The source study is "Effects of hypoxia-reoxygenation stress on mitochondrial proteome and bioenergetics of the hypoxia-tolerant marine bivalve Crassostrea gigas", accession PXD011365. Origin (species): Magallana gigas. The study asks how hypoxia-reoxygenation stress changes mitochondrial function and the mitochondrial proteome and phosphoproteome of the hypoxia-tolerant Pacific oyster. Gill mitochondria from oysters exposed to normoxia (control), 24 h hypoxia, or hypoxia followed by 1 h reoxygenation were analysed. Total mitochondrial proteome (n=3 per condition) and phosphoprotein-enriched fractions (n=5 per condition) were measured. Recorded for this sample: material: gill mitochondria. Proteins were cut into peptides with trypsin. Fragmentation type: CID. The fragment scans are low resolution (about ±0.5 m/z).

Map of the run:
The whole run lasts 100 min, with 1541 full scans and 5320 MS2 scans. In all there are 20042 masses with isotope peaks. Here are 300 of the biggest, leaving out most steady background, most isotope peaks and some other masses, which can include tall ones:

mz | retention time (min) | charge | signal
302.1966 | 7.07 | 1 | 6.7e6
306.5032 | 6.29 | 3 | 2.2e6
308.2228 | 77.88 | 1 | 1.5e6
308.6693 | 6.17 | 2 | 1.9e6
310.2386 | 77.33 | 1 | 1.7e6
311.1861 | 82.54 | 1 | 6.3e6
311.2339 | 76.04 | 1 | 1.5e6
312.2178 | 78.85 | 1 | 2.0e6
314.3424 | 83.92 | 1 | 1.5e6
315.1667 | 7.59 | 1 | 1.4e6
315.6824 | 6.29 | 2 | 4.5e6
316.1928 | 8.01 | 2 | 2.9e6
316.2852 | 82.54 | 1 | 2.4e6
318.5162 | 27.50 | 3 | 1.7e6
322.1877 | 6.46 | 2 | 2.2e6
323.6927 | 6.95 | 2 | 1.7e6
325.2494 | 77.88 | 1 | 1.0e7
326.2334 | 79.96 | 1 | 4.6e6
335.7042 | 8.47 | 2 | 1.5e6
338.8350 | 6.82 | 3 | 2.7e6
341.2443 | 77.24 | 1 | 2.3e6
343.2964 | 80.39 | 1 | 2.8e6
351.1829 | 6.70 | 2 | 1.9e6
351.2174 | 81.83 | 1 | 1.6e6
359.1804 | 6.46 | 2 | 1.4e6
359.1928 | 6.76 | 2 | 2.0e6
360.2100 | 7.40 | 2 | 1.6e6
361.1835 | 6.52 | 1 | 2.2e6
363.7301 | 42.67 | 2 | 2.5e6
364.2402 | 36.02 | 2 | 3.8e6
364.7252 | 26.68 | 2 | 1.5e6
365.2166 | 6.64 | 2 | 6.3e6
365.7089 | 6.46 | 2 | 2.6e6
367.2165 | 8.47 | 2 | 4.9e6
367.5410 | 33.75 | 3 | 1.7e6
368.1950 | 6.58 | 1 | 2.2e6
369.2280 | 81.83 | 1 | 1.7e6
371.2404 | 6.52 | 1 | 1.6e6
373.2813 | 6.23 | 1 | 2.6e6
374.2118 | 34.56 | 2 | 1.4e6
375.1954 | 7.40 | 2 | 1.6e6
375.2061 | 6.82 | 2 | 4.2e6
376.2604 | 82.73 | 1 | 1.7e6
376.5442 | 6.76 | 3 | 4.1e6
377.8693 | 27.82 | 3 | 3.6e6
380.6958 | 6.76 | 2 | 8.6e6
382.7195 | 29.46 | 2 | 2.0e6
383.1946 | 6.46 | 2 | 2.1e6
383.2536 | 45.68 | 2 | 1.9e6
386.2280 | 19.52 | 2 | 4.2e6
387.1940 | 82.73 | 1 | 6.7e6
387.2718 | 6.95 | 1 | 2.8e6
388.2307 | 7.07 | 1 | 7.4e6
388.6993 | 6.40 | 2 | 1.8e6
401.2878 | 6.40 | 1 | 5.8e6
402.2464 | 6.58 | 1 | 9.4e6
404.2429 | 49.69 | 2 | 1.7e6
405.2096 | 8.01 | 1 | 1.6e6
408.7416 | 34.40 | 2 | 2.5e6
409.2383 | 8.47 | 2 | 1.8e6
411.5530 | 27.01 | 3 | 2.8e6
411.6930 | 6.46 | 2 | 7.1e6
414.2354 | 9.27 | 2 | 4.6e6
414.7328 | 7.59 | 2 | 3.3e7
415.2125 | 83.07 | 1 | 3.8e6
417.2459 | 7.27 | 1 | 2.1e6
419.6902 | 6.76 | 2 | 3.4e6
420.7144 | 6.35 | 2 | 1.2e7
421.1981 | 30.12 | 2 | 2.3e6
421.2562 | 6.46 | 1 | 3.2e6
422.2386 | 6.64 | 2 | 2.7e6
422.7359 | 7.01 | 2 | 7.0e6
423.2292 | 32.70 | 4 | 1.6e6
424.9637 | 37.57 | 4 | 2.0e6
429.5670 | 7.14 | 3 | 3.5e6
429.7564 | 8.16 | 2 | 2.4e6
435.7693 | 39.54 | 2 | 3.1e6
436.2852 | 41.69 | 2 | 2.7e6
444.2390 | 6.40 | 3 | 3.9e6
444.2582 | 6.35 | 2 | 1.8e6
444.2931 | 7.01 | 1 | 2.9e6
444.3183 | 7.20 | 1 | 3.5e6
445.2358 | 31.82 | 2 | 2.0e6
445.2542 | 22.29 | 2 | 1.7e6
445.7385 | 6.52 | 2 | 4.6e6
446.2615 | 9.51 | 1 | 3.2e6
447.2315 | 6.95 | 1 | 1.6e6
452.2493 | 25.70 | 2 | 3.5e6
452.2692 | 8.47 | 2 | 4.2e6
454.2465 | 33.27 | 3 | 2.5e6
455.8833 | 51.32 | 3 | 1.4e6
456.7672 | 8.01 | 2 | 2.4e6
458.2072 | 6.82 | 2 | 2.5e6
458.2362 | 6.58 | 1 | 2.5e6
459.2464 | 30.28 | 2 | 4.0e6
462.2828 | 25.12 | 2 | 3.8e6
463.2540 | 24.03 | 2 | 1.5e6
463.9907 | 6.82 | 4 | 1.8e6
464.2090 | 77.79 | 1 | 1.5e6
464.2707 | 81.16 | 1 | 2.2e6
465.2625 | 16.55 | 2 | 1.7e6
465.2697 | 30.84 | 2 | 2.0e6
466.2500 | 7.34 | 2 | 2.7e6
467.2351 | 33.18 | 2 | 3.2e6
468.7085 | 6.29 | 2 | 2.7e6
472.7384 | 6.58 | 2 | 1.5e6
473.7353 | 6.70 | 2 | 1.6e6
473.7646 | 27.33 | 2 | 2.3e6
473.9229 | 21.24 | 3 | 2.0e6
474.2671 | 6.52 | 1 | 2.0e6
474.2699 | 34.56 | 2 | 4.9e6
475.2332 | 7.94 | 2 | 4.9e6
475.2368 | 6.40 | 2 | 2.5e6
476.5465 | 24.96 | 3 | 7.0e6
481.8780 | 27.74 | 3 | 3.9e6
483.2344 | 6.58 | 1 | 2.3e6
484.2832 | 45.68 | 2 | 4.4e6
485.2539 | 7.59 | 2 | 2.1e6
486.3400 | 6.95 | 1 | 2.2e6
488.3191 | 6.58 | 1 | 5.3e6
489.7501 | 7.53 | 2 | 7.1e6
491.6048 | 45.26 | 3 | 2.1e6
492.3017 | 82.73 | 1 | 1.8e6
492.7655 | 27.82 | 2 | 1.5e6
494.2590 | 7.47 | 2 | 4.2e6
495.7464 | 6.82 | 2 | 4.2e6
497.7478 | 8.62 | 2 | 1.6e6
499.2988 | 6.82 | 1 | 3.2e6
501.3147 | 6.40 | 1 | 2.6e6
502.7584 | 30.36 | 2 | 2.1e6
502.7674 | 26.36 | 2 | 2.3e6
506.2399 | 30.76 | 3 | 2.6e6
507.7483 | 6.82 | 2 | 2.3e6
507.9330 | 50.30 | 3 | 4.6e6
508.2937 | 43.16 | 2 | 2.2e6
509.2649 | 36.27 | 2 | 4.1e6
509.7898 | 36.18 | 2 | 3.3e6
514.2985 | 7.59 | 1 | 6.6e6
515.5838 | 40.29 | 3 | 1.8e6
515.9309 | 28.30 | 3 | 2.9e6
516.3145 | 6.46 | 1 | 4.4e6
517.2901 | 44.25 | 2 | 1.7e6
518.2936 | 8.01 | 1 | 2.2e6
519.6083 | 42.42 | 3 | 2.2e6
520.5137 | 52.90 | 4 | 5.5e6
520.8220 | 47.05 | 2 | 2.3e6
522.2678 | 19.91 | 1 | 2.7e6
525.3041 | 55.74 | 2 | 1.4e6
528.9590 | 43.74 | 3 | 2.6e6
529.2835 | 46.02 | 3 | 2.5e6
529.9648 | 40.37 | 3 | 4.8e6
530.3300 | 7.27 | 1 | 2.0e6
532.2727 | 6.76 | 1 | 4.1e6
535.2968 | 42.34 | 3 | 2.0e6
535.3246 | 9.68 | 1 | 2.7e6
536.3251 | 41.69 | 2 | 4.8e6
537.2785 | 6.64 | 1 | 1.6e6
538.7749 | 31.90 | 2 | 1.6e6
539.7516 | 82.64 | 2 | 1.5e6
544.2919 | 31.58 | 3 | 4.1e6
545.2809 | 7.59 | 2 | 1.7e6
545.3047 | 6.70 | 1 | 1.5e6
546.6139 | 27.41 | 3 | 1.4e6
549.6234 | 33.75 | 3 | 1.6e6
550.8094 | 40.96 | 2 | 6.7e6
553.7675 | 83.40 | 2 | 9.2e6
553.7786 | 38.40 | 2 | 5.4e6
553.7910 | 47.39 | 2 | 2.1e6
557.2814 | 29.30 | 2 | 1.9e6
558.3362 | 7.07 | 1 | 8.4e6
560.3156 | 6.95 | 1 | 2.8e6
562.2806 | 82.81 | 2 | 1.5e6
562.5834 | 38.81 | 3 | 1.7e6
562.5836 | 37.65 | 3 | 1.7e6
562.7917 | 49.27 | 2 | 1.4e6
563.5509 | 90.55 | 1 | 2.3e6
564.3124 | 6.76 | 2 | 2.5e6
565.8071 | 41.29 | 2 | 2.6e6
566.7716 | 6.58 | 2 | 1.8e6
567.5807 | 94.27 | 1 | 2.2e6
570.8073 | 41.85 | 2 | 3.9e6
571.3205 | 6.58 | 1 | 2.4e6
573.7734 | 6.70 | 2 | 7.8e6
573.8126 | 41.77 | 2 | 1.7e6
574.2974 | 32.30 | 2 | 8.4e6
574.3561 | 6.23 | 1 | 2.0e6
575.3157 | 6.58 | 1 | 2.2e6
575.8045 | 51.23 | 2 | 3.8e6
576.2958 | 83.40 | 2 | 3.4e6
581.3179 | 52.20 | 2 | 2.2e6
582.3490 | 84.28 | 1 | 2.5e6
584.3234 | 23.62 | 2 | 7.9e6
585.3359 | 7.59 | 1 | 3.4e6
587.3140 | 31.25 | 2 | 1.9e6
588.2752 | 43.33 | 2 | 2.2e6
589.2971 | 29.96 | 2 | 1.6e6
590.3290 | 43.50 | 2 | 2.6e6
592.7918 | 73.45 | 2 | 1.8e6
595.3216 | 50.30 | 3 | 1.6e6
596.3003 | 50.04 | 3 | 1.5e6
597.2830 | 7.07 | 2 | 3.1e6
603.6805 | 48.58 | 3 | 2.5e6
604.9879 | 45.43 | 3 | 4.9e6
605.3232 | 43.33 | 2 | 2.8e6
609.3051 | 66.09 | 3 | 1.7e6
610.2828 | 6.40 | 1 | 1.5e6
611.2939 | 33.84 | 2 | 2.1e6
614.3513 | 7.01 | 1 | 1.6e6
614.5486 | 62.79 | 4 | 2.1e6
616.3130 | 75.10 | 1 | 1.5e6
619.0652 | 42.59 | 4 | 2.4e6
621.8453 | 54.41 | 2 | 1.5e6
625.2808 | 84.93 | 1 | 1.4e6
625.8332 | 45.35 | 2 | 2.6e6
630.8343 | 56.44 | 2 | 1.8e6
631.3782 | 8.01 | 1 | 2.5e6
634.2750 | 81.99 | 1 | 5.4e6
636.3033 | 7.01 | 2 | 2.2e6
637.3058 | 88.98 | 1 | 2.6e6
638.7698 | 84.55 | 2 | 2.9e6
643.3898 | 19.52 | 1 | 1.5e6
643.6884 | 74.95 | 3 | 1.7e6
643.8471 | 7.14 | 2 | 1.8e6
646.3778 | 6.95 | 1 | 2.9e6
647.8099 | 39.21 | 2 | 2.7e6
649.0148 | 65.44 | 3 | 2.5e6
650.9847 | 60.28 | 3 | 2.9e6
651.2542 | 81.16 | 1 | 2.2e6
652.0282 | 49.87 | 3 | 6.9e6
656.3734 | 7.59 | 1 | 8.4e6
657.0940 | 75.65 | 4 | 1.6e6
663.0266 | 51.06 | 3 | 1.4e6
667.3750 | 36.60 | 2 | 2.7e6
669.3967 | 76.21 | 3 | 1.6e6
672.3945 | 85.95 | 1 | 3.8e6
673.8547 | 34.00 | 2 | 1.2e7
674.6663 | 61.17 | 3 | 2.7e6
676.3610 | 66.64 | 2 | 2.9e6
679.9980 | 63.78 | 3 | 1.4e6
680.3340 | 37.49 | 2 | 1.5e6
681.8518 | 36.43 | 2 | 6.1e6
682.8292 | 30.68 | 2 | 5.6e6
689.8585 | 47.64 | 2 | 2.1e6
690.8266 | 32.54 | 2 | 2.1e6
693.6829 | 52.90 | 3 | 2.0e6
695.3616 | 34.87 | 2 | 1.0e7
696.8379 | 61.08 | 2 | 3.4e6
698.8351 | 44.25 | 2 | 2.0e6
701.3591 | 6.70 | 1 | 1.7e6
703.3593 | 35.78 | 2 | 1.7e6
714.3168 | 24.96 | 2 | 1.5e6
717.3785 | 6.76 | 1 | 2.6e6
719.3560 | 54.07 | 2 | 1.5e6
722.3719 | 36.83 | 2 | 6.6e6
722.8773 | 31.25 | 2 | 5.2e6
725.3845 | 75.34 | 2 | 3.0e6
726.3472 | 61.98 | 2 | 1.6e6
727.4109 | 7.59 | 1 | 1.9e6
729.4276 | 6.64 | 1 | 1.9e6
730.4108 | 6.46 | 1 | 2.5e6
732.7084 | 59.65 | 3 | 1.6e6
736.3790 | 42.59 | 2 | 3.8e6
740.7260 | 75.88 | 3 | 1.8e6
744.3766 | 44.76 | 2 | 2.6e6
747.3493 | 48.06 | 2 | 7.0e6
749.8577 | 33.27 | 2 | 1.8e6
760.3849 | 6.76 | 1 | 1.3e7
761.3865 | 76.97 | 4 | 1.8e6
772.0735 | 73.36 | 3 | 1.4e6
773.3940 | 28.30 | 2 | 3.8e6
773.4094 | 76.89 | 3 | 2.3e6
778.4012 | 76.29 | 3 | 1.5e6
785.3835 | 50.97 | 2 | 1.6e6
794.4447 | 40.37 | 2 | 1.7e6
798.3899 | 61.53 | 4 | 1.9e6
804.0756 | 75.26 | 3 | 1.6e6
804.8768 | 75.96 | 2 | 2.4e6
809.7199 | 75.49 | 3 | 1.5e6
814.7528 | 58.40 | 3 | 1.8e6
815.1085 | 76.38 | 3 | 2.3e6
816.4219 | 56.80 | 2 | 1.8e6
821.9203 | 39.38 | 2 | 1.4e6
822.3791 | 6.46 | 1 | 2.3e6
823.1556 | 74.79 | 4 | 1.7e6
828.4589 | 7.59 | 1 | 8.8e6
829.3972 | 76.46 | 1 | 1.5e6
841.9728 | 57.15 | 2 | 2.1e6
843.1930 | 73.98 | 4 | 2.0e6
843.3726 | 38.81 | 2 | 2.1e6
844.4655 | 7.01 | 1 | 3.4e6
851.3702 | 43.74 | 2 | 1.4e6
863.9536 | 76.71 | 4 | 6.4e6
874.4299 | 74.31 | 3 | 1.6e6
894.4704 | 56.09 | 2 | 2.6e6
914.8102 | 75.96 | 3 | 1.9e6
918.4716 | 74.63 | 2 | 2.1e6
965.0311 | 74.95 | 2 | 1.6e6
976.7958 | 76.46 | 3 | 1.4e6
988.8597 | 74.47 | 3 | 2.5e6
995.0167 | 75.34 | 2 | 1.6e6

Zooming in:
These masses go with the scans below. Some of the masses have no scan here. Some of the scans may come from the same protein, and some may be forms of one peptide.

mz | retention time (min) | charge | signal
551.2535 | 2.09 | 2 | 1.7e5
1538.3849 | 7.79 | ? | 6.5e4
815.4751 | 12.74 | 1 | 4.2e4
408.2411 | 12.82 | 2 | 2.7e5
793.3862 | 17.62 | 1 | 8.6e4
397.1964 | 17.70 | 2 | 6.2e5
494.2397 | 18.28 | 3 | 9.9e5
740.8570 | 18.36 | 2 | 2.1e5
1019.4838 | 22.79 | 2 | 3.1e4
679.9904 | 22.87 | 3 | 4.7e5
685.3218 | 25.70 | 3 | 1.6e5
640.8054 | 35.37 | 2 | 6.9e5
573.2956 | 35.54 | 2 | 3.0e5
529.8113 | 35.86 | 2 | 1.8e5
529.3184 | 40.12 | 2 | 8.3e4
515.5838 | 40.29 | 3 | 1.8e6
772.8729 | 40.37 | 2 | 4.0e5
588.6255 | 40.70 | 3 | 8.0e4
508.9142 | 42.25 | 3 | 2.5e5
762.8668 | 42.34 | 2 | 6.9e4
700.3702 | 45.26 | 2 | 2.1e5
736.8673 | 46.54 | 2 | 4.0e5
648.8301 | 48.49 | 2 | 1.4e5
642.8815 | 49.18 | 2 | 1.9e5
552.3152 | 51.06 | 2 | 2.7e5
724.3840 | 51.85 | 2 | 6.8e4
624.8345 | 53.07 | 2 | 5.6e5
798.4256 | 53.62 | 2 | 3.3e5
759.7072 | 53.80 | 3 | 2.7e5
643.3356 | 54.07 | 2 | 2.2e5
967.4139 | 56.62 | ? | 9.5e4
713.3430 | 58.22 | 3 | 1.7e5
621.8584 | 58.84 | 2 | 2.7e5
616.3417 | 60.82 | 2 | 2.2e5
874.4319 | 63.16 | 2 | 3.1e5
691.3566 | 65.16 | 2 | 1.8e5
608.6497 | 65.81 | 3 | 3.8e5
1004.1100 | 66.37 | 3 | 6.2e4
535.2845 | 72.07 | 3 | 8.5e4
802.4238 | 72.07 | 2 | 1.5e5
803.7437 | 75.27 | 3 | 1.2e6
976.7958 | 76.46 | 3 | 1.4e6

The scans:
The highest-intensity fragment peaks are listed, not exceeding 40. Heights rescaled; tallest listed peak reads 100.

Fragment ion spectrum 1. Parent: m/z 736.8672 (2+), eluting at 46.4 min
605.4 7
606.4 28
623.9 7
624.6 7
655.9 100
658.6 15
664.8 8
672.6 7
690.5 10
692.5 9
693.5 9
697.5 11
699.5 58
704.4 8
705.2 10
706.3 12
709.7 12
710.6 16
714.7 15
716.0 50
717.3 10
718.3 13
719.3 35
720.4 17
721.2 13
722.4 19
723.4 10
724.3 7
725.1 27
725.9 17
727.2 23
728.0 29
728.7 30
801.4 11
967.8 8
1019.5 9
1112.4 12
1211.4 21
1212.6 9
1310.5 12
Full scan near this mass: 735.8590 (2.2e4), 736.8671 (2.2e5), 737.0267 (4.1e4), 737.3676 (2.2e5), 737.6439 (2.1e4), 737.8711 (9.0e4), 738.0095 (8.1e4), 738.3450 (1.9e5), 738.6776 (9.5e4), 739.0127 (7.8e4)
Ranking:
#1 VADDGVENNVVVVSG, probability 0.60
Source protein: 5'-AMP-activated protein kinase subunit beta-1 (A0A8W8HT89, Magallana gigas), if the peptide is right
Peak identities:
  728.0 precursor-H2O^2
  728.7 precursor-NH3^2
  1112.4 b11
  1211.4 b12
  1212.6 b12 13C
  1310.5 b13

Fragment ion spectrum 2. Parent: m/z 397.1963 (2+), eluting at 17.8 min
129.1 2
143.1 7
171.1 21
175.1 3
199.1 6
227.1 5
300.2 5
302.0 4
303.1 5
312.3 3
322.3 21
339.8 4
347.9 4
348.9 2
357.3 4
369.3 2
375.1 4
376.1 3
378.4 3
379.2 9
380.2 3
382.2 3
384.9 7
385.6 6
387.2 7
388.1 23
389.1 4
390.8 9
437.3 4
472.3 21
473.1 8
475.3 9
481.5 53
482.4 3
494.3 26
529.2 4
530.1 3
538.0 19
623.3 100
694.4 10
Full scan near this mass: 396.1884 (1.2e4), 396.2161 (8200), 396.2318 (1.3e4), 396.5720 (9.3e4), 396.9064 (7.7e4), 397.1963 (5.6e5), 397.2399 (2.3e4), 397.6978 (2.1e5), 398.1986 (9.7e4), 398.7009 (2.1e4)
Ranking:
#1 VAEGDFR, probability 0.99
Source protein: Golgi apparatus protein 1 (A0A8W8K097, Magallana gigas)
Peak identities:
  143.1 a2
  171.1 b2
  175.1 y1
  300.2 b3
  312.3 y5^2
  322.3 y2
  357.3 b4
  388.1 precursor-H2O^2
  437.3 y3
  472.3 b5
  494.3 y4
  623.3 y5
  694.4 y6

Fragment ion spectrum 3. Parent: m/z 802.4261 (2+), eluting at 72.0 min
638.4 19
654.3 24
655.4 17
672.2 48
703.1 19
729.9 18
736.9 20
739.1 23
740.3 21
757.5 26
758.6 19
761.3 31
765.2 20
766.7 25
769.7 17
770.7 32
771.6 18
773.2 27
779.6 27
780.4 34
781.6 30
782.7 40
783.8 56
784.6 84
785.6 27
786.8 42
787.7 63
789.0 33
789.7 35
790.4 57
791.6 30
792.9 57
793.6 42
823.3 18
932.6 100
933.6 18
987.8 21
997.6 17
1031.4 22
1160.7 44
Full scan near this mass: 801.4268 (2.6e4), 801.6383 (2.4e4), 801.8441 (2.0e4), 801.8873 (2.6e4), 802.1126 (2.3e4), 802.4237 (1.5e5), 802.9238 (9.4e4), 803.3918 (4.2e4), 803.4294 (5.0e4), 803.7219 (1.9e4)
Ranking:
#1 DQTVEVPEFLGTIR, probability 0.90
Source protein: EF-hand domain-containing protein (CGI_10020924, K1PW59, Magallana gigas)
Peak identities:
  654.3 b6-H2O
  672.2 b6
  932.6 y8
  933.6 y8 13C
  1031.4 y9
  1160.7 y10

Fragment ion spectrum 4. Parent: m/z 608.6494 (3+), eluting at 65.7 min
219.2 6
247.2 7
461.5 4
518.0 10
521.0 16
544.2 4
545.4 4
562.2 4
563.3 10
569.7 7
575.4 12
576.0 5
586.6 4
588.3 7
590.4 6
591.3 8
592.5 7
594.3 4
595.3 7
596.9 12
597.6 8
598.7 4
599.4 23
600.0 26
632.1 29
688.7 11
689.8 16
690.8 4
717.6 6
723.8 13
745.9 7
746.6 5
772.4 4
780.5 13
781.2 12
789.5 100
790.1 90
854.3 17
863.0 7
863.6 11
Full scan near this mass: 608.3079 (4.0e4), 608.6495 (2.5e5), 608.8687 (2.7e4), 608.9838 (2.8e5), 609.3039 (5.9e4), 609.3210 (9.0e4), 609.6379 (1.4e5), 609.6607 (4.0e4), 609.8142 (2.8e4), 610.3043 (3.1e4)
Ranking:
#1 VFSDILDIDKGNNFAR, probability 0.99
Source protein: Aspartyl/asparaginy/proline hydroxylase domain-containing protein (A0A8W8NGA4, Magallana gigas)
Peak identities:
  219.2 a2
  247.2 b2
  461.5 y8^2
  518.0 y9^2
  544.2 b5-H2O
  562.2 b5
  575.4 y10^2
  632.1 y11^2
  688.7 y12^2
  745.9 y13^2
  772.4 b7-H2O
  780.5 y14-H2O^2
  789.5 y14^2
  790.1 b14^2
  863.0 y15^2

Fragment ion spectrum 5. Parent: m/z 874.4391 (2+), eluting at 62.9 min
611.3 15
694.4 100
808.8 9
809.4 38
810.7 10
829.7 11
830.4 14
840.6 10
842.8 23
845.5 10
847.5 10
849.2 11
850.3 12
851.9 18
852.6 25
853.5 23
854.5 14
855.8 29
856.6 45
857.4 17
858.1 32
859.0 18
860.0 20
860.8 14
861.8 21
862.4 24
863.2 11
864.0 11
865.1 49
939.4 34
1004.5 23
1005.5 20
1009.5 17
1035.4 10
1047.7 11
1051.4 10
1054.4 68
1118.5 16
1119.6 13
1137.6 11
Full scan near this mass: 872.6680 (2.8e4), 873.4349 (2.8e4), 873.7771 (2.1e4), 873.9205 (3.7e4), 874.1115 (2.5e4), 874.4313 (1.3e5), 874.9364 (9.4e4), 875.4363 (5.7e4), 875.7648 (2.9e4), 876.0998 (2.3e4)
Ranking:
#1 ALEALIQEADPGSDYR, probability 0.90
Source protein: Golgi apparatus protein 1 (A0A8W8K097, Magallana gigas)
Peak identities:
  611.3 b6
  694.4 y6
  809.4 y7
  865.1 precursor-H2O^2
  939.4 b9
  1009.5 y9
  1054.4 b10
  1137.6 y10

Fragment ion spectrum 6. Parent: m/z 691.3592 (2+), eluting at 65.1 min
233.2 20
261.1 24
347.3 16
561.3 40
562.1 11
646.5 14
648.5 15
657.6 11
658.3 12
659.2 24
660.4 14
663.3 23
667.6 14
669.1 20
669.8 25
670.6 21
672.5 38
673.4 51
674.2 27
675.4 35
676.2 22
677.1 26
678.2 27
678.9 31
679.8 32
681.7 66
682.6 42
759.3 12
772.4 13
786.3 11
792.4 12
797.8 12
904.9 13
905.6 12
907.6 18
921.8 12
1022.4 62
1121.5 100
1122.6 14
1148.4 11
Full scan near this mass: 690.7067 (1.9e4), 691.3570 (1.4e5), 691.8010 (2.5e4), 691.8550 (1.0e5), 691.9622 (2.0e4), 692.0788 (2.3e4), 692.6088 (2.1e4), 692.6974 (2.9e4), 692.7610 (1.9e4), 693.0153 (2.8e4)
Ranking:
#1 FIVDDNW[Dioxidation]IISK, probability 0.85
Source protein: 5'-AMP-activated protein kinase subunit beta-1 (A0A8W8HT89, Magallana gigas)
Peak identities:
  233.2 a2
  261.1 b2
  347.3 y3
  561.3 y9^2
  678.2 y5
  792.4 y6
  907.6 y7
  1022.4 y8
  1121.5 y9
  1122.6 y9 13C
  1148.4 b9

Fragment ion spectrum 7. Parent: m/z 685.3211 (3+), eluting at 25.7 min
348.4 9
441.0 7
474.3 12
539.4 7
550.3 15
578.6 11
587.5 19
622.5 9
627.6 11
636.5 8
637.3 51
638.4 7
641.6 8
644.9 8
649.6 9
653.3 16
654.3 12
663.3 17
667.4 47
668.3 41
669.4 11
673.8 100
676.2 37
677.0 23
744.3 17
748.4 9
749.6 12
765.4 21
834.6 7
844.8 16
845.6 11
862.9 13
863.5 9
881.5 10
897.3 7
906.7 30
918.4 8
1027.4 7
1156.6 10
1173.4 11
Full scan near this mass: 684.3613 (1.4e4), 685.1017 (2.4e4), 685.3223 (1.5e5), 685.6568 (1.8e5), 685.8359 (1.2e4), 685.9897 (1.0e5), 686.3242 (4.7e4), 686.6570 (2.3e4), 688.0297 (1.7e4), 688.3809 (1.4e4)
Ranking:
#1 QNSGGLNKVEM[Dioxidation]VQSSDGSGK, probability 0.90
Source protein: Golgi apparatus protein 1 (A0A8W8K097, Magallana gigas)
Peak identities:
  348.4 y4
  539.4 b6-H2O
  550.3 y6
  578.6 y11^2
  636.5 b12-H2O^2
  637.3 y7
  638.4 y7 13C
  653.3 b7-H2O
  748.4 y8-NH3
  749.6 y14^2
  765.4 y8
  834.6 y16^2
  862.9 y17^2
  881.5 b9-NH3
  897.3 y18-H2O^2
  906.7 y18^2
  1156.6 y11

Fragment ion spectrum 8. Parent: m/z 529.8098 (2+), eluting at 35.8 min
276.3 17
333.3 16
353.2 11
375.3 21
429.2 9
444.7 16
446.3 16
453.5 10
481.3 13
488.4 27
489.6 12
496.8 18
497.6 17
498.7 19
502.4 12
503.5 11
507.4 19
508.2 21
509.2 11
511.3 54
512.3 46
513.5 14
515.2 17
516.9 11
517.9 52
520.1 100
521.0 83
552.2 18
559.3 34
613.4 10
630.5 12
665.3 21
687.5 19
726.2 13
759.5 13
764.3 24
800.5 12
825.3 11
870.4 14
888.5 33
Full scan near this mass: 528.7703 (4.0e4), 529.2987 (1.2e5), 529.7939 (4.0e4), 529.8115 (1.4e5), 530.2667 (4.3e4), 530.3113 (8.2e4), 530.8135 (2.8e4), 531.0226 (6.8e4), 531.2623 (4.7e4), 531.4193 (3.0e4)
Ranking:
#1 VAEEALIVSK, probability 0.99
Source protein: Transmembrane protein 63B (CGI_10019444, K1R6C7, Magallana gigas)
Peak identities:
  333.3 y3
  429.2 b4
  446.3 y4
  559.3 y5
  613.4 b6
  630.5 y6
  759.5 y7
  825.3 b8
  888.5 y8

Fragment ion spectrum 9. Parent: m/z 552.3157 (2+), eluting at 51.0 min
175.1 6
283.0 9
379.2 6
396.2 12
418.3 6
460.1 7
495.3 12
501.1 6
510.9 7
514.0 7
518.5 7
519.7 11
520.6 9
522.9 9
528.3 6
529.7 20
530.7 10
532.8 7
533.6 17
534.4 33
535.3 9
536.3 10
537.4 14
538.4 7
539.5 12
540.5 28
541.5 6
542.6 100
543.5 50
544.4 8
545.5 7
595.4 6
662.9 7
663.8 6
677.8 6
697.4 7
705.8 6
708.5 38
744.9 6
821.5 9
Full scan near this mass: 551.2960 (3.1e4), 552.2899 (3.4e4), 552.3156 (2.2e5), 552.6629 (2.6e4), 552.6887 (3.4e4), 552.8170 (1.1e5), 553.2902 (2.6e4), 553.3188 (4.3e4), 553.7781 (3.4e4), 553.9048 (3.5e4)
Ranking:
#1 NPAIFTAITR, probability 0.99
Source protein: PID domain-containing protein (A0A8W8K5I0, Magallana gigas)
Peak identities:
  175.1 y1
  283.0 b3
  379.2 b4-NH3
  396.2 b4
  460.1 y4
  495.3 y9^2
  697.4 b7-H2O
  708.5 y6
  821.5 y7

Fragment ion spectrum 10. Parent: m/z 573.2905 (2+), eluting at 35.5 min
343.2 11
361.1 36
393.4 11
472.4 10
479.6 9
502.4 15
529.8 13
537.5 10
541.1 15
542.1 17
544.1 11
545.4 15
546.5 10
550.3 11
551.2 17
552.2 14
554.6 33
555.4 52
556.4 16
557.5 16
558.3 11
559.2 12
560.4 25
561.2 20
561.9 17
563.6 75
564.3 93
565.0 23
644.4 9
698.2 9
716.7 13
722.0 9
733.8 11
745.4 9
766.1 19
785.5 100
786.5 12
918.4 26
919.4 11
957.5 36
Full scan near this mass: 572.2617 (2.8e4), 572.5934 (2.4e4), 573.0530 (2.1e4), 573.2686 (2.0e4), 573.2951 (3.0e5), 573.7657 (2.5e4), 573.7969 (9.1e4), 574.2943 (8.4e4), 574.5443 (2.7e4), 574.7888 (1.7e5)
Ranking:
#1 STGDPSVDLVR, probability 0.90
Source protein: SH2 domain-containing protein (A0A8W8L320, Magallana gigas)
Peak identities:
  343.2 b4-H2O
  361.1 b4
  393.4 y7^2
  479.6 y9^2
  502.4 y4
  529.8 y10^2
  545.4 b6
  564.3 precursor-H2O^2
  644.4 b7
  785.5 y7
  786.5 y7 13C
  957.5 y9

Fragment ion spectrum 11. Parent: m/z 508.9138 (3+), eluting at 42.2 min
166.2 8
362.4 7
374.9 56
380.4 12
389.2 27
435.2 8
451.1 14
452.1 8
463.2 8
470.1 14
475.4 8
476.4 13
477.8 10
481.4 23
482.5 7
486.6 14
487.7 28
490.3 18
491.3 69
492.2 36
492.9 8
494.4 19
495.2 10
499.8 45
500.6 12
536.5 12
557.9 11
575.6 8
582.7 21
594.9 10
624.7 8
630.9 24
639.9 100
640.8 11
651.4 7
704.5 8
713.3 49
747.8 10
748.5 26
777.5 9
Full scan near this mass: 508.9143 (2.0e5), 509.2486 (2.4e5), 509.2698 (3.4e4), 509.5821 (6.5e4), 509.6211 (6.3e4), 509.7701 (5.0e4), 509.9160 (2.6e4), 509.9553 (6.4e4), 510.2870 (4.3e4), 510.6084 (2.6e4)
Ranking:
#1 VM[Oxidation]DAKDTPDELFK, probability 0.99
Source protein: Aspartyl/asparaginy/proline hydroxylase domain-containing protein (A0A8W8NGA4, Magallana gigas)
Peak identities:
  362.4 b3
  374.9 y6^2
  380.4 b7-H2O^2
  389.2 b7^2 or y3-H2O
  536.5 y4
  582.7 y10^2
  639.9 y11^2
  651.4 y5
  704.5 y12-H2O^2
  713.3 y12^2
  748.5 y6
  777.5 b7

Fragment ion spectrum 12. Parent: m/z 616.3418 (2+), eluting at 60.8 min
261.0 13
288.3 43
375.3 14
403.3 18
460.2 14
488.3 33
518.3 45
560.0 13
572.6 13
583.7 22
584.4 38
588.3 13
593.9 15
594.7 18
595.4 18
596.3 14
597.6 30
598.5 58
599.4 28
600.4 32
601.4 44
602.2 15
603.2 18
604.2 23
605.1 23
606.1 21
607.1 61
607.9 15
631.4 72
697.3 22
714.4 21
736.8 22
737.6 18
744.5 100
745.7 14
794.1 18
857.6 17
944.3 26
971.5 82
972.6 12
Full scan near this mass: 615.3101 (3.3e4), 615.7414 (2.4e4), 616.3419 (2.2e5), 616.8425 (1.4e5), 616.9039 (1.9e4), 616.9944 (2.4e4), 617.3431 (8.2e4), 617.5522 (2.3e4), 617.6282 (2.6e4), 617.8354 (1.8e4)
Ranking:
#1 LM[Oxidation]NLLIDDIR, probability 0.99
Source protein: WD repeat-containing protein 65 (CGI_10020318, K1QFI0, Magallana gigas)
Peak identities:
  261.0 b2
  288.3 y2
  375.3 b3
  403.3 y3
  460.2 a4
  488.3 b4
  518.3 y4
  560.0 y9^2
  601.4 b5
  602.2 b5 13C
  607.1 precursor-H2O^2
  631.4 y5
  714.4 b6
  744.5 y6
  745.7 y6 13C
  857.6 y7
  971.5 y8
  972.6 y8 13C

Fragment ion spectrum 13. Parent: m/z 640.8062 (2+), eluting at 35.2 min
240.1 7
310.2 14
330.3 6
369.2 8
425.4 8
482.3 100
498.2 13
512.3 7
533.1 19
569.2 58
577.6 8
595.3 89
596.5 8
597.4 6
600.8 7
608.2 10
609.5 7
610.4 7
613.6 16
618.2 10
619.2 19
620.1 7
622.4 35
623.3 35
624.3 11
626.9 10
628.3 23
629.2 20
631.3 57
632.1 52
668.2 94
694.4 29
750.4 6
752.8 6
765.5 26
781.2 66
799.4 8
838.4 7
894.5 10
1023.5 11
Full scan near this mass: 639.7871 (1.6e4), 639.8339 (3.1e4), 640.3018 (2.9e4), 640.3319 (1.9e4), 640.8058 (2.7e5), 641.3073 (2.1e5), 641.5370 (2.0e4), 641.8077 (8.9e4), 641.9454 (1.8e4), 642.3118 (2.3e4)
Ranking:
#1 EQEEAVIGDYK, probability 0.99
Source protein: Golgi apparatus protein 1 (A0A8W8K097, Magallana gigas)
Peak identities:
  240.1 b2-H2O
  310.2 y2
  369.2 b3-H2O
  425.4 y3
  482.3 y4
  498.2 b4-H2O
  512.3 y9^2
  569.2 b5-H2O
  595.3 y5
  596.5 y5 13C
  694.4 y6
  765.5 y7
  799.4 b7
  838.4 b8-H2O
  894.5 y8
  1023.5 y9

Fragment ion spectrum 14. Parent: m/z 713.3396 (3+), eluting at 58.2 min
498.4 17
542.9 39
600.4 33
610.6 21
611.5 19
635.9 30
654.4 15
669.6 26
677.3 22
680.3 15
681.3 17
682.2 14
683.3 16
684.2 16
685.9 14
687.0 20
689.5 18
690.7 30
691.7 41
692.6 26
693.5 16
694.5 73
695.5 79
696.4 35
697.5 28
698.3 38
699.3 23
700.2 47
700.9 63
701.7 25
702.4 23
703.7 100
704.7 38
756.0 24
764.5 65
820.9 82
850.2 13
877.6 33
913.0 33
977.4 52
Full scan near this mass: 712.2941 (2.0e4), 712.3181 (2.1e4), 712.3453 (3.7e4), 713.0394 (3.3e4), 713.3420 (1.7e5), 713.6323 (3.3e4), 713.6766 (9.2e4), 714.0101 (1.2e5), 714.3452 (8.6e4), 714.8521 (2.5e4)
Ranking:
#1 ALEALIQEADPGSDYRM[Oxidation]DK, probability 0.98
Source protein: Golgi apparatus protein 1 (A0A8W8K097, Magallana gigas)
Peak identities:
  498.4 b5
  542.9 y9^2
  600.4 y10^2
  635.9 y11^2
  700.2 y12^2
  764.5 y13^2
  820.9 y14^2
  877.6 y15^2
  913.0 y16^2
  977.4 y17^2

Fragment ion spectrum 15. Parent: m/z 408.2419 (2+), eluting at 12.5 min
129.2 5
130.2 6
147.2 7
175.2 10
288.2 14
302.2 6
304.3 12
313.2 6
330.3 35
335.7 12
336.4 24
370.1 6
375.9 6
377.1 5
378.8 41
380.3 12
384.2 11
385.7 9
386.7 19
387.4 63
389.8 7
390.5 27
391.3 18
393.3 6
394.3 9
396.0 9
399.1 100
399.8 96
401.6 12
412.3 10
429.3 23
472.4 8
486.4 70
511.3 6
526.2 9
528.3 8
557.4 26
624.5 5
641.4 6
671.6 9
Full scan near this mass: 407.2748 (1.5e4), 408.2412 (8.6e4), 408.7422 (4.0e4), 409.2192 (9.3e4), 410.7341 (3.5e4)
Ranking:
#1 SGNAVVLR, probability 0.99
Source protein: Integrin alpha first immunoglubulin-like domain-containing protein (A0A8W8MEH1, Magallana gigas)
Peak identities:
  175.2 y1
  288.2 y2
  302.2 a4
  313.2 b4-NH3
  330.3 b4
  336.4 y6^2
  387.4 y3
  399.1 precursor-H2O^2
  412.3 b5-NH3
  429.3 b5
  486.4 y4
  511.3 b6-NH3
  528.3 b6
  557.4 y5
  624.5 b7-NH3
  641.4 b7
  671.6 y6

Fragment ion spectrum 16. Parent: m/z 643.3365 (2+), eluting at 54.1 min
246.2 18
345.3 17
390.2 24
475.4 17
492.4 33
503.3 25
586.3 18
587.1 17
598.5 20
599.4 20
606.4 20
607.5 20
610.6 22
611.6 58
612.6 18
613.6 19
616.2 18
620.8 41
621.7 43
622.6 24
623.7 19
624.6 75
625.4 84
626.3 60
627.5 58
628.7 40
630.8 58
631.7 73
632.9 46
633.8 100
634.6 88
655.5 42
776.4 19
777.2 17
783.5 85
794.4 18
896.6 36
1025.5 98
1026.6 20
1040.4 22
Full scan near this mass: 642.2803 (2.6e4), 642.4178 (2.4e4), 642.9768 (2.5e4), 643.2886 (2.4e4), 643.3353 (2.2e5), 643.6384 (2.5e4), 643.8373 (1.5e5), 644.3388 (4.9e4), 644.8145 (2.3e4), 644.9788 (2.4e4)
Ranking:
#1 LM[Oxidation]EIQYFVAR, probability 0.99
Source protein: Golgi apparatus protein 1 (A0A8W8K097, Magallana gigas)
Peak identities:
  246.2 y2
  345.3 y3
  390.2 b3
  475.4 a4 or y4-NH3
  492.4 y4
  503.3 b4
  634.6 precursor-H2O^2
  655.5 y5
  776.4 b6-H2O
  783.5 y6
  794.4 b6
  896.6 y7
  1025.5 y8
  1026.6 y8 13C
  1040.4 b8

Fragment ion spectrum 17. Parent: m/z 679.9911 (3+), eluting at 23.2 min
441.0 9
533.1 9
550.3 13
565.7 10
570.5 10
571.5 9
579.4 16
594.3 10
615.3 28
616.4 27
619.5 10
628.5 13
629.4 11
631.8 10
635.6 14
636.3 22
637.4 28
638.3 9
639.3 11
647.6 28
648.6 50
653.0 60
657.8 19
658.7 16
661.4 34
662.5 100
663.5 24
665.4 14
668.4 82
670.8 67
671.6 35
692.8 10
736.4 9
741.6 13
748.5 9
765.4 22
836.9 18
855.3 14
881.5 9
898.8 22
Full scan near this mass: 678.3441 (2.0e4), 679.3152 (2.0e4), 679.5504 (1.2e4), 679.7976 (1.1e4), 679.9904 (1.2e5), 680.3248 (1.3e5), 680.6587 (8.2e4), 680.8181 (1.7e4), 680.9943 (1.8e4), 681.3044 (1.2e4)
Relative to scan 7, this peptide measures about 15.99 Da lighter. Recurring here: that scan's y6 and y8. Moved by the same mass, divided by the ion's charge: scan 7's y14^2 to 741.6, y17^2 to 855.3.
Ranking:
#1 QNSGGLNKVEM[Oxidation]VQSSDGSGK, probability 0.90
Source protein: Golgi apparatus protein 1 (A0A8W8K097, Magallana gigas)
Peak identities:
  550.3 y6
  637.4 y7 or b12^2
  741.6 y14^2
  765.4 y8
  855.3 y17^2
  898.8 y18^2 or b9

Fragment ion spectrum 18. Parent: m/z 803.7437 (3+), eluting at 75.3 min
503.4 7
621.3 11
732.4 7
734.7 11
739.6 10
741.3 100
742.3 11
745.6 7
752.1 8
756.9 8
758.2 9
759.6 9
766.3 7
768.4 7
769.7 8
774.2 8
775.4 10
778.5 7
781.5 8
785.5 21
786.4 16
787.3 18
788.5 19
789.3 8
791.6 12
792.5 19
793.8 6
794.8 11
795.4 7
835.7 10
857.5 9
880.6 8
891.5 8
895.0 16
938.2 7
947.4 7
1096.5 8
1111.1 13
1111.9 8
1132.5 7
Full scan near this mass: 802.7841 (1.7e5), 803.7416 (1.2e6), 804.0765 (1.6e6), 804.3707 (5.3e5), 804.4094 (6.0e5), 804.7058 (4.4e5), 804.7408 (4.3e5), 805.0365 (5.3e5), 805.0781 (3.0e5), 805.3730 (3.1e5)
Ranking: none found

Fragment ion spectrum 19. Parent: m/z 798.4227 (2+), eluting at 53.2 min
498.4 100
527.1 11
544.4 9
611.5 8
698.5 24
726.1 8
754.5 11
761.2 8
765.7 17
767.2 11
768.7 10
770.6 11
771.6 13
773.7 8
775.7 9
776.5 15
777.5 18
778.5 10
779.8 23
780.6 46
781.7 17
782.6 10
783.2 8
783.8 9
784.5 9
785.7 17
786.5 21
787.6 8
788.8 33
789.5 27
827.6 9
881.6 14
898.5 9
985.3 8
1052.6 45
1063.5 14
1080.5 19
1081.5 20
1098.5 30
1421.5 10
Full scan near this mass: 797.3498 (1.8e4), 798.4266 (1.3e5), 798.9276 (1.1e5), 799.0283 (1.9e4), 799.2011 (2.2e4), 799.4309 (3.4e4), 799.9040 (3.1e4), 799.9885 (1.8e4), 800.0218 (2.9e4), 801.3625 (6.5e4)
Ranking:
#1 VTDNNPQESIPLLR, probability 0.90
Source protein: Aspartyl/asparaginy/proline hydroxylase domain-containing protein (A0A8W8NGA4, Magallana gigas)
Peak identities:
  498.4 y4
  527.1 b5-NH3 or y9^2
  544.4 b5
  611.5 y5
  698.5 y6
  789.5 precursor-H2O^2
  827.6 y7
  898.5 b8
  985.3 b9
  1052.6 y9
  1080.5 b10-H2O
  1081.5 b10-NH3
  1098.5 b10

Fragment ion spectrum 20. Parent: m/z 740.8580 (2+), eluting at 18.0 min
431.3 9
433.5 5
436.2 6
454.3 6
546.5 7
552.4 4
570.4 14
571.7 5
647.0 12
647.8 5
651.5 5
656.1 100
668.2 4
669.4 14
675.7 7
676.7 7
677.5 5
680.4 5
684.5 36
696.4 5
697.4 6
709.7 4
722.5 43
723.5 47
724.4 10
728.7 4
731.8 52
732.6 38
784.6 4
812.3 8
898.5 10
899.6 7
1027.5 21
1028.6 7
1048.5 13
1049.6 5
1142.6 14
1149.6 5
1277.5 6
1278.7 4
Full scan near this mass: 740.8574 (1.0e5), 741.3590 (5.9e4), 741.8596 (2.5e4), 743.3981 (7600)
Ranking:
#1 IGPADENDVHTQGK, probability 0.99
Source protein: Golgi apparatus protein 1 (A0A8W8K097, Magallana gigas)
Peak identities:
  433.5 y4
  436.2 b5-H2O
  454.3 b5
  552.4 y5-H2O
  570.4 y5
  647.0 y12-H2O^2
  651.5 y6-H2O
  656.1 y12^2
  669.4 y6
  680.4 b7-NH3
  684.5 y13^2
  697.4 b7
  731.8 precursor-H2O^2
  784.6 y7
  812.3 b8
  898.5 y8
  899.6 y8 13C
  1027.5 y9
  1028.6 y9 13C
  1048.5 b10
  1049.6 b10 13C
  1142.6 y10
  1149.6 b11
  1277.5 b12
  1278.7 b12 13C

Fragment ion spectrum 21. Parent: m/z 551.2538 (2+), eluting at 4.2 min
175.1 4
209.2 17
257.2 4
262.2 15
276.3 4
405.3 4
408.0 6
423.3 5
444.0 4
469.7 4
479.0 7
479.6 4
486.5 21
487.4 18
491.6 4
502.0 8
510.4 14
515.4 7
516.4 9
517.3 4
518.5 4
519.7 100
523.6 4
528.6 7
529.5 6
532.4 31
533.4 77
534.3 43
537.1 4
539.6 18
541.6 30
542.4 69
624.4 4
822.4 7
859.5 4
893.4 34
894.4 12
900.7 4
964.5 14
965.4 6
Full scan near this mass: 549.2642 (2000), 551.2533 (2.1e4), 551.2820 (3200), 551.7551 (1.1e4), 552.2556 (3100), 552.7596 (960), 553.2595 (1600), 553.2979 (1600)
Ranking:
#1 HAAQSEM[Oxidation]SPK, probability 0.99
Source protein: Golgi apparatus protein 1 (A0A8W8K097, Magallana gigas)
Peak identities:
  209.2 b2
  262.2 b3-H2O
  542.4 precursor-H2O^2
  624.4 b6
  822.4 y7
  893.4 y8
  894.4 y8 13C
  964.5 y9
  965.4 y9 13C

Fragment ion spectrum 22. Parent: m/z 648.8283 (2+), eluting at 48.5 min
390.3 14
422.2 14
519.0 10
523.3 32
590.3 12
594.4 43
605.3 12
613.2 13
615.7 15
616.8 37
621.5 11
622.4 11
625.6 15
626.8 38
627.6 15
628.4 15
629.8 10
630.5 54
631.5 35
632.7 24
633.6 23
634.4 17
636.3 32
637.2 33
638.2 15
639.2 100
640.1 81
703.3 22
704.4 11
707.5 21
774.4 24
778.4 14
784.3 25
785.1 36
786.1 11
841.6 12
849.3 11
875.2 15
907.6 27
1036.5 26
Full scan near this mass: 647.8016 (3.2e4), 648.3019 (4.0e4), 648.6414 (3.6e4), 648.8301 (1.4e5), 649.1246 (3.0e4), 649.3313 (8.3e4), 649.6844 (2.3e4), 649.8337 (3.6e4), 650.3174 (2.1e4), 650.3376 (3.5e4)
Ranking:
#1 M[Oxidation]LEEAIATFQK, probability 0.99
Source protein: Aspartyl/asparaginy/proline hydroxylase domain-containing protein (A0A8W8NGA4, Magallana gigas)
Peak identities:
  422.2 y3
  519.0 y9^2 or b4
  523.3 y4
  590.3 b5
  594.4 y5
  703.3 b6
  704.4 b6 13C
  707.5 y6
  774.4 b7
  778.4 y7
  907.6 y8
  1036.5 y9

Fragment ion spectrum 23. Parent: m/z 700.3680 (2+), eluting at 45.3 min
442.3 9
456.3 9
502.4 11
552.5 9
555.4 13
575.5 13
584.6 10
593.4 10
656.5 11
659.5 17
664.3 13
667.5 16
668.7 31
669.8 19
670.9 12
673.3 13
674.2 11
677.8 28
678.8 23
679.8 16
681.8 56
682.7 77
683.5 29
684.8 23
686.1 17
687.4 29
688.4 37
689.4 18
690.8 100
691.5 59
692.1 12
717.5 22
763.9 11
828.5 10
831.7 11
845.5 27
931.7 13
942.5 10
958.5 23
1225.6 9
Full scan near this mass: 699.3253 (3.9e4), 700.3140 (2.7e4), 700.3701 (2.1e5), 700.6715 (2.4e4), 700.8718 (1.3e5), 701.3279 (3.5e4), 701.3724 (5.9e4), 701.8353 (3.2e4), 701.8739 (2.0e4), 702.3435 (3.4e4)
Ranking:
#1 DVNLLQNTGNGVR, probability 0.99
Source protein: Protein kinase domain-containing protein (A0A8W8MD73, Magallana gigas)
Peak identities:
  442.3 b4
  502.4 y5
  555.4 b5
  593.4 y11^2
  691.5 precursor-H2O^2
  717.5 y7
  828.5 y8-NH3
  845.5 y8
  958.5 y9
  1225.6 b12

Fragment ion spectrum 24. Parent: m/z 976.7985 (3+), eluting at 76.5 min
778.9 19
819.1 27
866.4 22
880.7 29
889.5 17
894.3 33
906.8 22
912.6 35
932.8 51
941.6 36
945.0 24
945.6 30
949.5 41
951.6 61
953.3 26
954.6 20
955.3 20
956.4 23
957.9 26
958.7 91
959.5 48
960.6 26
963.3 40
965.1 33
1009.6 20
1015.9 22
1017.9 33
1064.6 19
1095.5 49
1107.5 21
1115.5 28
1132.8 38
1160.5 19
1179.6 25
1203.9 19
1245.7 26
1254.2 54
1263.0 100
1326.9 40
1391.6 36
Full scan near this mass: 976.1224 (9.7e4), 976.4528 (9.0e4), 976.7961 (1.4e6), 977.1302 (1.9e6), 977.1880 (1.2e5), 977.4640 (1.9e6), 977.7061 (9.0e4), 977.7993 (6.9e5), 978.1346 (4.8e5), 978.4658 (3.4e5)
Ranking:
#1 KDITNDEDYNISDLLDLGDDFIQEK, probability 0.90
Source protein: Aspartyl/asparaginy/proline hydroxylase domain-containing protein (A0A8W8NGA4, Magallana gigas)
Peak identities:
  819.1 b14^2
  866.4 b15-H2O^2
  894.3 y7
  932.8 b16^2
  951.6 y8
  1017.9 b18^2
  1064.6 y9
  1132.8 b20^2
  1179.6 y10
  1263.0 b22^2
  1391.6 b24^2

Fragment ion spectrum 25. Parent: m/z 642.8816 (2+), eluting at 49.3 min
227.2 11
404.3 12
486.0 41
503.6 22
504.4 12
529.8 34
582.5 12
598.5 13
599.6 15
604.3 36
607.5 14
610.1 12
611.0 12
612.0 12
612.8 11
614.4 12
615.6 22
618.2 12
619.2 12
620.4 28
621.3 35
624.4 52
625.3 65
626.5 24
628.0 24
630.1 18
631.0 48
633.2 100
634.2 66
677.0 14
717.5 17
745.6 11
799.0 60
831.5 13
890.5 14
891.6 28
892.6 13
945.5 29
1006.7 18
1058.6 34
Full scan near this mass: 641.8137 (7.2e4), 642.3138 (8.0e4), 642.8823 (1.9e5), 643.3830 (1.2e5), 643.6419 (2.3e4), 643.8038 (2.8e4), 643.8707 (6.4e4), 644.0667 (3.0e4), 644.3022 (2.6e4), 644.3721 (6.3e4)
Ranking:
#1 ILLNNLTVQEK, probability 0.99
Source protein: Uncharacterized protein (A0A8W8MLN5, Magallana gigas)
Peak identities:
  227.2 b2
  404.3 y3
  529.8 y9^2
  604.3 y5
  717.5 y6
  831.5 y7
  945.5 y8
  1058.6 y9

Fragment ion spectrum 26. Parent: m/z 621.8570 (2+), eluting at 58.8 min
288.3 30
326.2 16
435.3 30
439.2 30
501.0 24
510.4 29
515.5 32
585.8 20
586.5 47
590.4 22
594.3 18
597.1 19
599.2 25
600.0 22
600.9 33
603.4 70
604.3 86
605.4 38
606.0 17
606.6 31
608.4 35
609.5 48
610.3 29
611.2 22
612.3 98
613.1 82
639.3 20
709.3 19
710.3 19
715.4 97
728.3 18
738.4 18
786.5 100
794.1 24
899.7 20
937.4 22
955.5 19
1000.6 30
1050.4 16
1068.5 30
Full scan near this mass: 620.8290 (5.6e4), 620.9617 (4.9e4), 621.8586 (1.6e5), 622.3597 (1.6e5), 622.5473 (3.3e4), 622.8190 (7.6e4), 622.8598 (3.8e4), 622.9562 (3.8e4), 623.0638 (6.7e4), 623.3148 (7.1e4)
Ranking:
#1 EITLAEANILR, probability 0.99
Source protein: WD repeat-containing protein 65 (CGI_10020318, K1QFI0, Magallana gigas)
Peak identities:
  288.3 y2
  326.2 b3-H2O
  439.2 b4-H2O
  501.0 y9^2
  510.4 b5-H2O
  515.5 y4
  586.5 y5
  639.3 b6-H2O
  715.4 y6
  728.3 b7
  786.5 y7
  899.7 y8
  955.5 b9
  1000.6 y9
  1068.5 b10

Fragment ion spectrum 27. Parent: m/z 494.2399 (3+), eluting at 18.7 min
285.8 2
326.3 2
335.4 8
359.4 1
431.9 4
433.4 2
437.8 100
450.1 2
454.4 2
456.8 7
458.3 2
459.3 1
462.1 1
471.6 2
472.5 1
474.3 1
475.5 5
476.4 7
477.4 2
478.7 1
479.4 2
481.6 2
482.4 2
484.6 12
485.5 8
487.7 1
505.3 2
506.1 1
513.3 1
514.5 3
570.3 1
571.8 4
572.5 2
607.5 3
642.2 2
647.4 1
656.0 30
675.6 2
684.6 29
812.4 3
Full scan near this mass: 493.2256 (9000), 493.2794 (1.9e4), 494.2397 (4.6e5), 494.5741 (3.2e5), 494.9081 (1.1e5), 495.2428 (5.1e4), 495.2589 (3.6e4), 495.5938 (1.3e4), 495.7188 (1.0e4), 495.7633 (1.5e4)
The same neutral mass as scan 20, at another charge. Shared peaks include scan 20's b8, y12^2 and y13^2.
Ranking:
#1 IGPADENDVHTQGK, probability 0.99
Source protein: Golgi apparatus protein 1 (A0A8W8K097, Magallana gigas)
Peak identities:
  335.4 y6^2
  437.8 y12^3
  514.5 y9^2
  571.8 y10^2
  607.5 y11^2
  656.0 y12^2
  684.6 y13^2
  812.4 b8

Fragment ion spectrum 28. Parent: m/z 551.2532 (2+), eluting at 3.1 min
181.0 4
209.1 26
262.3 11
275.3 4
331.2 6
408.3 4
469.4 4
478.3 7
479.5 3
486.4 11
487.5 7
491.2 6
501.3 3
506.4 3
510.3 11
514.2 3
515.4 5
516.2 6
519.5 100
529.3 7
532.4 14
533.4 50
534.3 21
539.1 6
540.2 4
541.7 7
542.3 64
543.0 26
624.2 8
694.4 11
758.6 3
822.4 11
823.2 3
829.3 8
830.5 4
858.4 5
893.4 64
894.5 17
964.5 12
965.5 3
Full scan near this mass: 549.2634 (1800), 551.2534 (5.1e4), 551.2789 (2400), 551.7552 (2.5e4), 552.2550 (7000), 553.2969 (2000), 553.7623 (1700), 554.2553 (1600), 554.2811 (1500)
The same precursor as scan 21. Recurring here: scan 21's b2, b6, y7, y8 and y9.
Ranking:
#1 HAAQSEM[Oxidation]SPK, probability 0.99
Source protein: Golgi apparatus protein 1 (A0A8W8K097, Magallana gigas)
Peak identities:
  209.1 b2
  262.3 b3-H2O
  331.2 y3
  408.3 b4
  542.3 precursor-H2O^2
  624.2 b6
  694.4 y6
  822.4 y7
  858.4 b8
  893.4 y8
  894.5 y8 13C
  964.5 y9
  965.5 y9 13C

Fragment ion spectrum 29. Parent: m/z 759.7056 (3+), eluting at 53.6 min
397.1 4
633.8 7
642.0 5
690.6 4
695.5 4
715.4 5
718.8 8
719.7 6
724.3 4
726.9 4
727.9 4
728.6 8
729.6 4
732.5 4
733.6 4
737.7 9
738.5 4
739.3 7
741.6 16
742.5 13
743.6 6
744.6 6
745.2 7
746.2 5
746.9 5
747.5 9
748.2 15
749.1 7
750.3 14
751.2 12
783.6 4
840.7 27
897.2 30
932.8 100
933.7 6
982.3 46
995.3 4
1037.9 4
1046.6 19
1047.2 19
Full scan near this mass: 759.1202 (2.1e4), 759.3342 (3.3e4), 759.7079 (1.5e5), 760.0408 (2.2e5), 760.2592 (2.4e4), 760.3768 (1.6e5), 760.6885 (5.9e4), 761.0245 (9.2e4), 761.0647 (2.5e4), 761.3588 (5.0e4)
Ranking:
#1 ANEVALNEGLDRDEFLESQK, probability 0.99
Source protein: Transmembrane protein 143 (A0A8W8JR26, Magallana gigas)
Peak identities:
  397.1 b4-NH3
  633.8 y10^2
  642.0 b12^2
  718.8 y12^2
  783.6 y13^2
  840.7 y14^2
  897.2 y15^2
  932.8 y16^2
  982.3 y17^2
  1046.6 y18^2

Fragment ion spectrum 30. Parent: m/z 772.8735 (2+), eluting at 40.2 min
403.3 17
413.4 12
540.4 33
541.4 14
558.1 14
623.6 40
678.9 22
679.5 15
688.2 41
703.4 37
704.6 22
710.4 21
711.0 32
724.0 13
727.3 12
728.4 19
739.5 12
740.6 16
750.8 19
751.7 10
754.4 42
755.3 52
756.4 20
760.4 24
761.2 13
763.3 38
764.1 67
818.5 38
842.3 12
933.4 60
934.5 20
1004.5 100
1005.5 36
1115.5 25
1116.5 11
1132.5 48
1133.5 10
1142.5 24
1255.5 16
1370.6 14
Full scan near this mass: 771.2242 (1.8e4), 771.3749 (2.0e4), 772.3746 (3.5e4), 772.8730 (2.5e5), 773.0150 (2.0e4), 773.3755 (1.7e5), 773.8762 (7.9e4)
Ranking:
#1 VAELQADDYHLDR, probability 0.99
Source protein: Golgi apparatus protein 1 (A0A8W8K097, Magallana gigas)
Peak identities:
  403.3 y3
  413.4 b4
  540.4 y4
  623.6 y10^2
  678.9 y11-H2O^2
  688.2 y11^2
  703.4 y5
  710.4 b7-NH3
  727.3 b7
  764.1 precursor-H2O^2
  818.5 y6
  933.4 y7
  934.5 y7 13C
  1004.5 y8
  1115.5 y9-NH3
  1116.5 y9-NH3 13C
  1132.5 y9
  1133.5 y9 13C
  1142.5 b10
  1255.5 b11
  1370.6 b12

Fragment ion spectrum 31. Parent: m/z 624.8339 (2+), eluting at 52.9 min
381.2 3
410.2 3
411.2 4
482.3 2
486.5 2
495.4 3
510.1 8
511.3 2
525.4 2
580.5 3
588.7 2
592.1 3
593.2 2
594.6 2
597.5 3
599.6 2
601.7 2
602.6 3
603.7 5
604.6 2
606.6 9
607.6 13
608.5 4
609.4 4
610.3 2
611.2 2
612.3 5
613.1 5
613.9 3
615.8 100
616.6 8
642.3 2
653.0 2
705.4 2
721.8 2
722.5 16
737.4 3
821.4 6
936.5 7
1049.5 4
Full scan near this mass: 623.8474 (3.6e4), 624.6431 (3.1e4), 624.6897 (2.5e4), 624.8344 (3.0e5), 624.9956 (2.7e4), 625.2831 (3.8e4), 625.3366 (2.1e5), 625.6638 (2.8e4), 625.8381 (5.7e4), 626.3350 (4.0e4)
Ranking:
#1 QAIDVNLNSFK, probability 0.99
Source protein: Protein kinase domain-containing protein (A0A8W8MD73, Magallana gigas)
Peak identities:
  381.2 y3
  410.2 b4-H2O
  495.4 y4
  510.1 b5-NH3
  511.3 b5-NH3 13C
  525.4 y9^2
  615.8 precursor-H2O^2
  705.4 y6-NH3
  722.5 y6
  737.4 b7-NH3
  821.4 y7
  936.5 y8
  1049.5 y9

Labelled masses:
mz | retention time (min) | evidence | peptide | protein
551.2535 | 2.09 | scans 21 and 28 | HAAQSEM[Oxidation]SPK | Golgi apparatus protein 1 (A0A8W8K097)
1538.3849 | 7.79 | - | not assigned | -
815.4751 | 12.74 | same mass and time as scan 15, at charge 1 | SGNAVVLR | Integrin alpha first immunoglubulin-like domain-containing protein (A0A8W8MEH1)
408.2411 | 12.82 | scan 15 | SGNAVVLR | Integrin alpha first immunoglubulin-like domain-containing protein (A0A8W8MEH1)
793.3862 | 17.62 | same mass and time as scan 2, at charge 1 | VAEGDFR | Golgi apparatus protein 1 (A0A8W8K097)
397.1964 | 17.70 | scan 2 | VAEGDFR | Golgi apparatus protein 1 (A0A8W8K097)
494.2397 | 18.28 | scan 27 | IGPADENDVHTQGK | Golgi apparatus protein 1 (A0A8W8K097)
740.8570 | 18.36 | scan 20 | IGPADENDVHTQGK | Golgi apparatus protein 1 (A0A8W8K097)
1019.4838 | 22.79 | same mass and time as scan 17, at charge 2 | QNSGGLNKVEM[Oxidation]VQSSDGSGK | Golgi apparatus protein 1 (A0A8W8K097)
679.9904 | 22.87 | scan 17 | QNSGGLNKVEM[Oxidation]VQSSDGSGK | Golgi apparatus protein 1 (A0A8W8K097)
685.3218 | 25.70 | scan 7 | QNSGGLNKVEM[Dioxidation]VQSSDGSGK | Golgi apparatus protein 1 (A0A8W8K097)
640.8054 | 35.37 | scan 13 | EQEEAVIGDYK | Golgi apparatus protein 1 (A0A8W8K097)
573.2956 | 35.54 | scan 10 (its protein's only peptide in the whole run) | STGDPSVDLVR | SH2 domain-containing protein (A0A8W8L320) (rests on one peptide)
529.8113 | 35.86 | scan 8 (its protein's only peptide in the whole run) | VAEEALIVSK | Transmembrane protein 63B (K1R6C7) (rests on one peptide)
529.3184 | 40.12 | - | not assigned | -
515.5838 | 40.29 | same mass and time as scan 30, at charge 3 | VAELQADDYHLDR | Golgi apparatus protein 1 (A0A8W8K097)
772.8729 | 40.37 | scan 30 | VAELQADDYHLDR | Golgi apparatus protein 1 (A0A8W8K097)
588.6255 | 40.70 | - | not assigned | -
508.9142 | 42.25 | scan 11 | VM[Oxidation]DAKDTPDELFK | Aspartyl/asparaginy/proline hydroxylase domain-containing protein (A0A8W8NGA4)
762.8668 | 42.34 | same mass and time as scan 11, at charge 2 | VM[Oxidation]DAKDTPDELFK | Aspartyl/asparaginy/proline hydroxylase domain-containing protein (A0A8W8NGA4)
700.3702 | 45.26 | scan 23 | DVNLLQNTGNGVR | Protein kinase domain-containing protein (A0A8W8MD73)
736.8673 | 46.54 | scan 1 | VADDGVENNVVVVSG (uncertain) | 5'-AMP-activated protein kinase subunit beta-1 (A0A8W8HT89), if the peptide is right
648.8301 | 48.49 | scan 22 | M[Oxidation]LEEAIATFQK | Aspartyl/asparaginy/proline hydroxylase domain-containing protein (A0A8W8NGA4)
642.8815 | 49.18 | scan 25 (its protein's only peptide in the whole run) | ILLNNLTVQEK | Uncharacterized protein (A0A8W8MLN5) (rests on one peptide)
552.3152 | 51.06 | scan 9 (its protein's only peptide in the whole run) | NPAIFTAITR | PID domain-containing protein (A0A8W8K5I0) (rests on one peptide)
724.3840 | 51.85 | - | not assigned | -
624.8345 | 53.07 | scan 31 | QAIDVNLNSFK | Protein kinase domain-containing protein (A0A8W8MD73)
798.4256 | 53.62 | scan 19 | VTDNNPQESIPLLR | Aspartyl/asparaginy/proline hydroxylase domain-containing protein (A0A8W8NGA4)
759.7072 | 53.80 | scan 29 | ANEVALNEGLDRDEFLESQK | Transmembrane protein 143 (A0A8W8JR26)
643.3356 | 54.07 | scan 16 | LM[Oxidation]EIQYFVAR | Golgi apparatus protein 1 (A0A8W8K097)
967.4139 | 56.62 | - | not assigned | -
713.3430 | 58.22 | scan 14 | ALEALIQEADPGSDYRM[Oxidation]DK | Golgi apparatus protein 1 (A0A8W8K097)
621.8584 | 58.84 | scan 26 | EITLAEANILR | WD repeat-containing protein 65 (K1QFI0)
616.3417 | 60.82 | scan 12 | LM[Oxidation]NLLIDDIR | WD repeat-containing protein 65 (K1QFI0)
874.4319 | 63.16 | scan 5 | ALEALIQEADPGSDYR | Golgi apparatus protein 1 (A0A8W8K097)
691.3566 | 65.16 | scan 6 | FIVDDNW[Dioxidation]IISK | 5'-AMP-activated protein kinase subunit beta-1 (A0A8W8HT89)
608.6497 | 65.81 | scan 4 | VFSDILDIDKGNNFAR | Aspartyl/asparaginy/proline hydroxylase domain-containing protein (A0A8W8NGA4)
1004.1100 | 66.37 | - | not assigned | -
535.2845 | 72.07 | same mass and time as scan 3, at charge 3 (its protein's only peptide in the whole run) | DQTVEVPEFLGTIR | EF-hand domain-containing protein (K1PW59) (rests on one peptide)
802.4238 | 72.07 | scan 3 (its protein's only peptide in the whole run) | DQTVEVPEFLGTIR | EF-hand domain-containing protein (K1PW59) (rests on one peptide)
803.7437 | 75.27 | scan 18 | not assigned | -
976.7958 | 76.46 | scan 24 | KDITNDEDYNISDLLDLGDDFIQEK | Aspartyl/asparaginy/proline hydroxylase domain-containing protein (A0A8W8NGA4)

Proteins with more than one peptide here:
- Scans 2, 5, 7, 13, 14, 16, 17, 20, 21, 27, 28 and 30: 9 peptides of Golgi apparatus protein 1 (A0A8W8K097, Magallana gigas). These scans cover residues 234-247, 270-282, 363-369, 451-460, 464-482, 527-536, 898-908 and 1058-1077 of its 1235 residues.
- Scans 4, 11, 19, 22 and 24: 5 peptides of Aspartyl/asparaginy/proline hydroxylase domain-containing protein (A0A8W8NGA4, Magallana gigas). These scans cover residues 159-183, 225-248, 304-319 and 328-341 of its 587 residues.
- Scans 12 and 26: 2 peptides of WD repeat-containing protein 65 (CGI_10020318, K1QFI0, Magallana gigas). These scans cover residues 431-440 and 556-566 of its 1226 residues.
- Scans 23 and 31: 2 peptides of Protein kinase domain-containing protein (A0A8W8MD73, Magallana gigas). These scans cover residues 776-786 and 796-808 of its 1260 residues.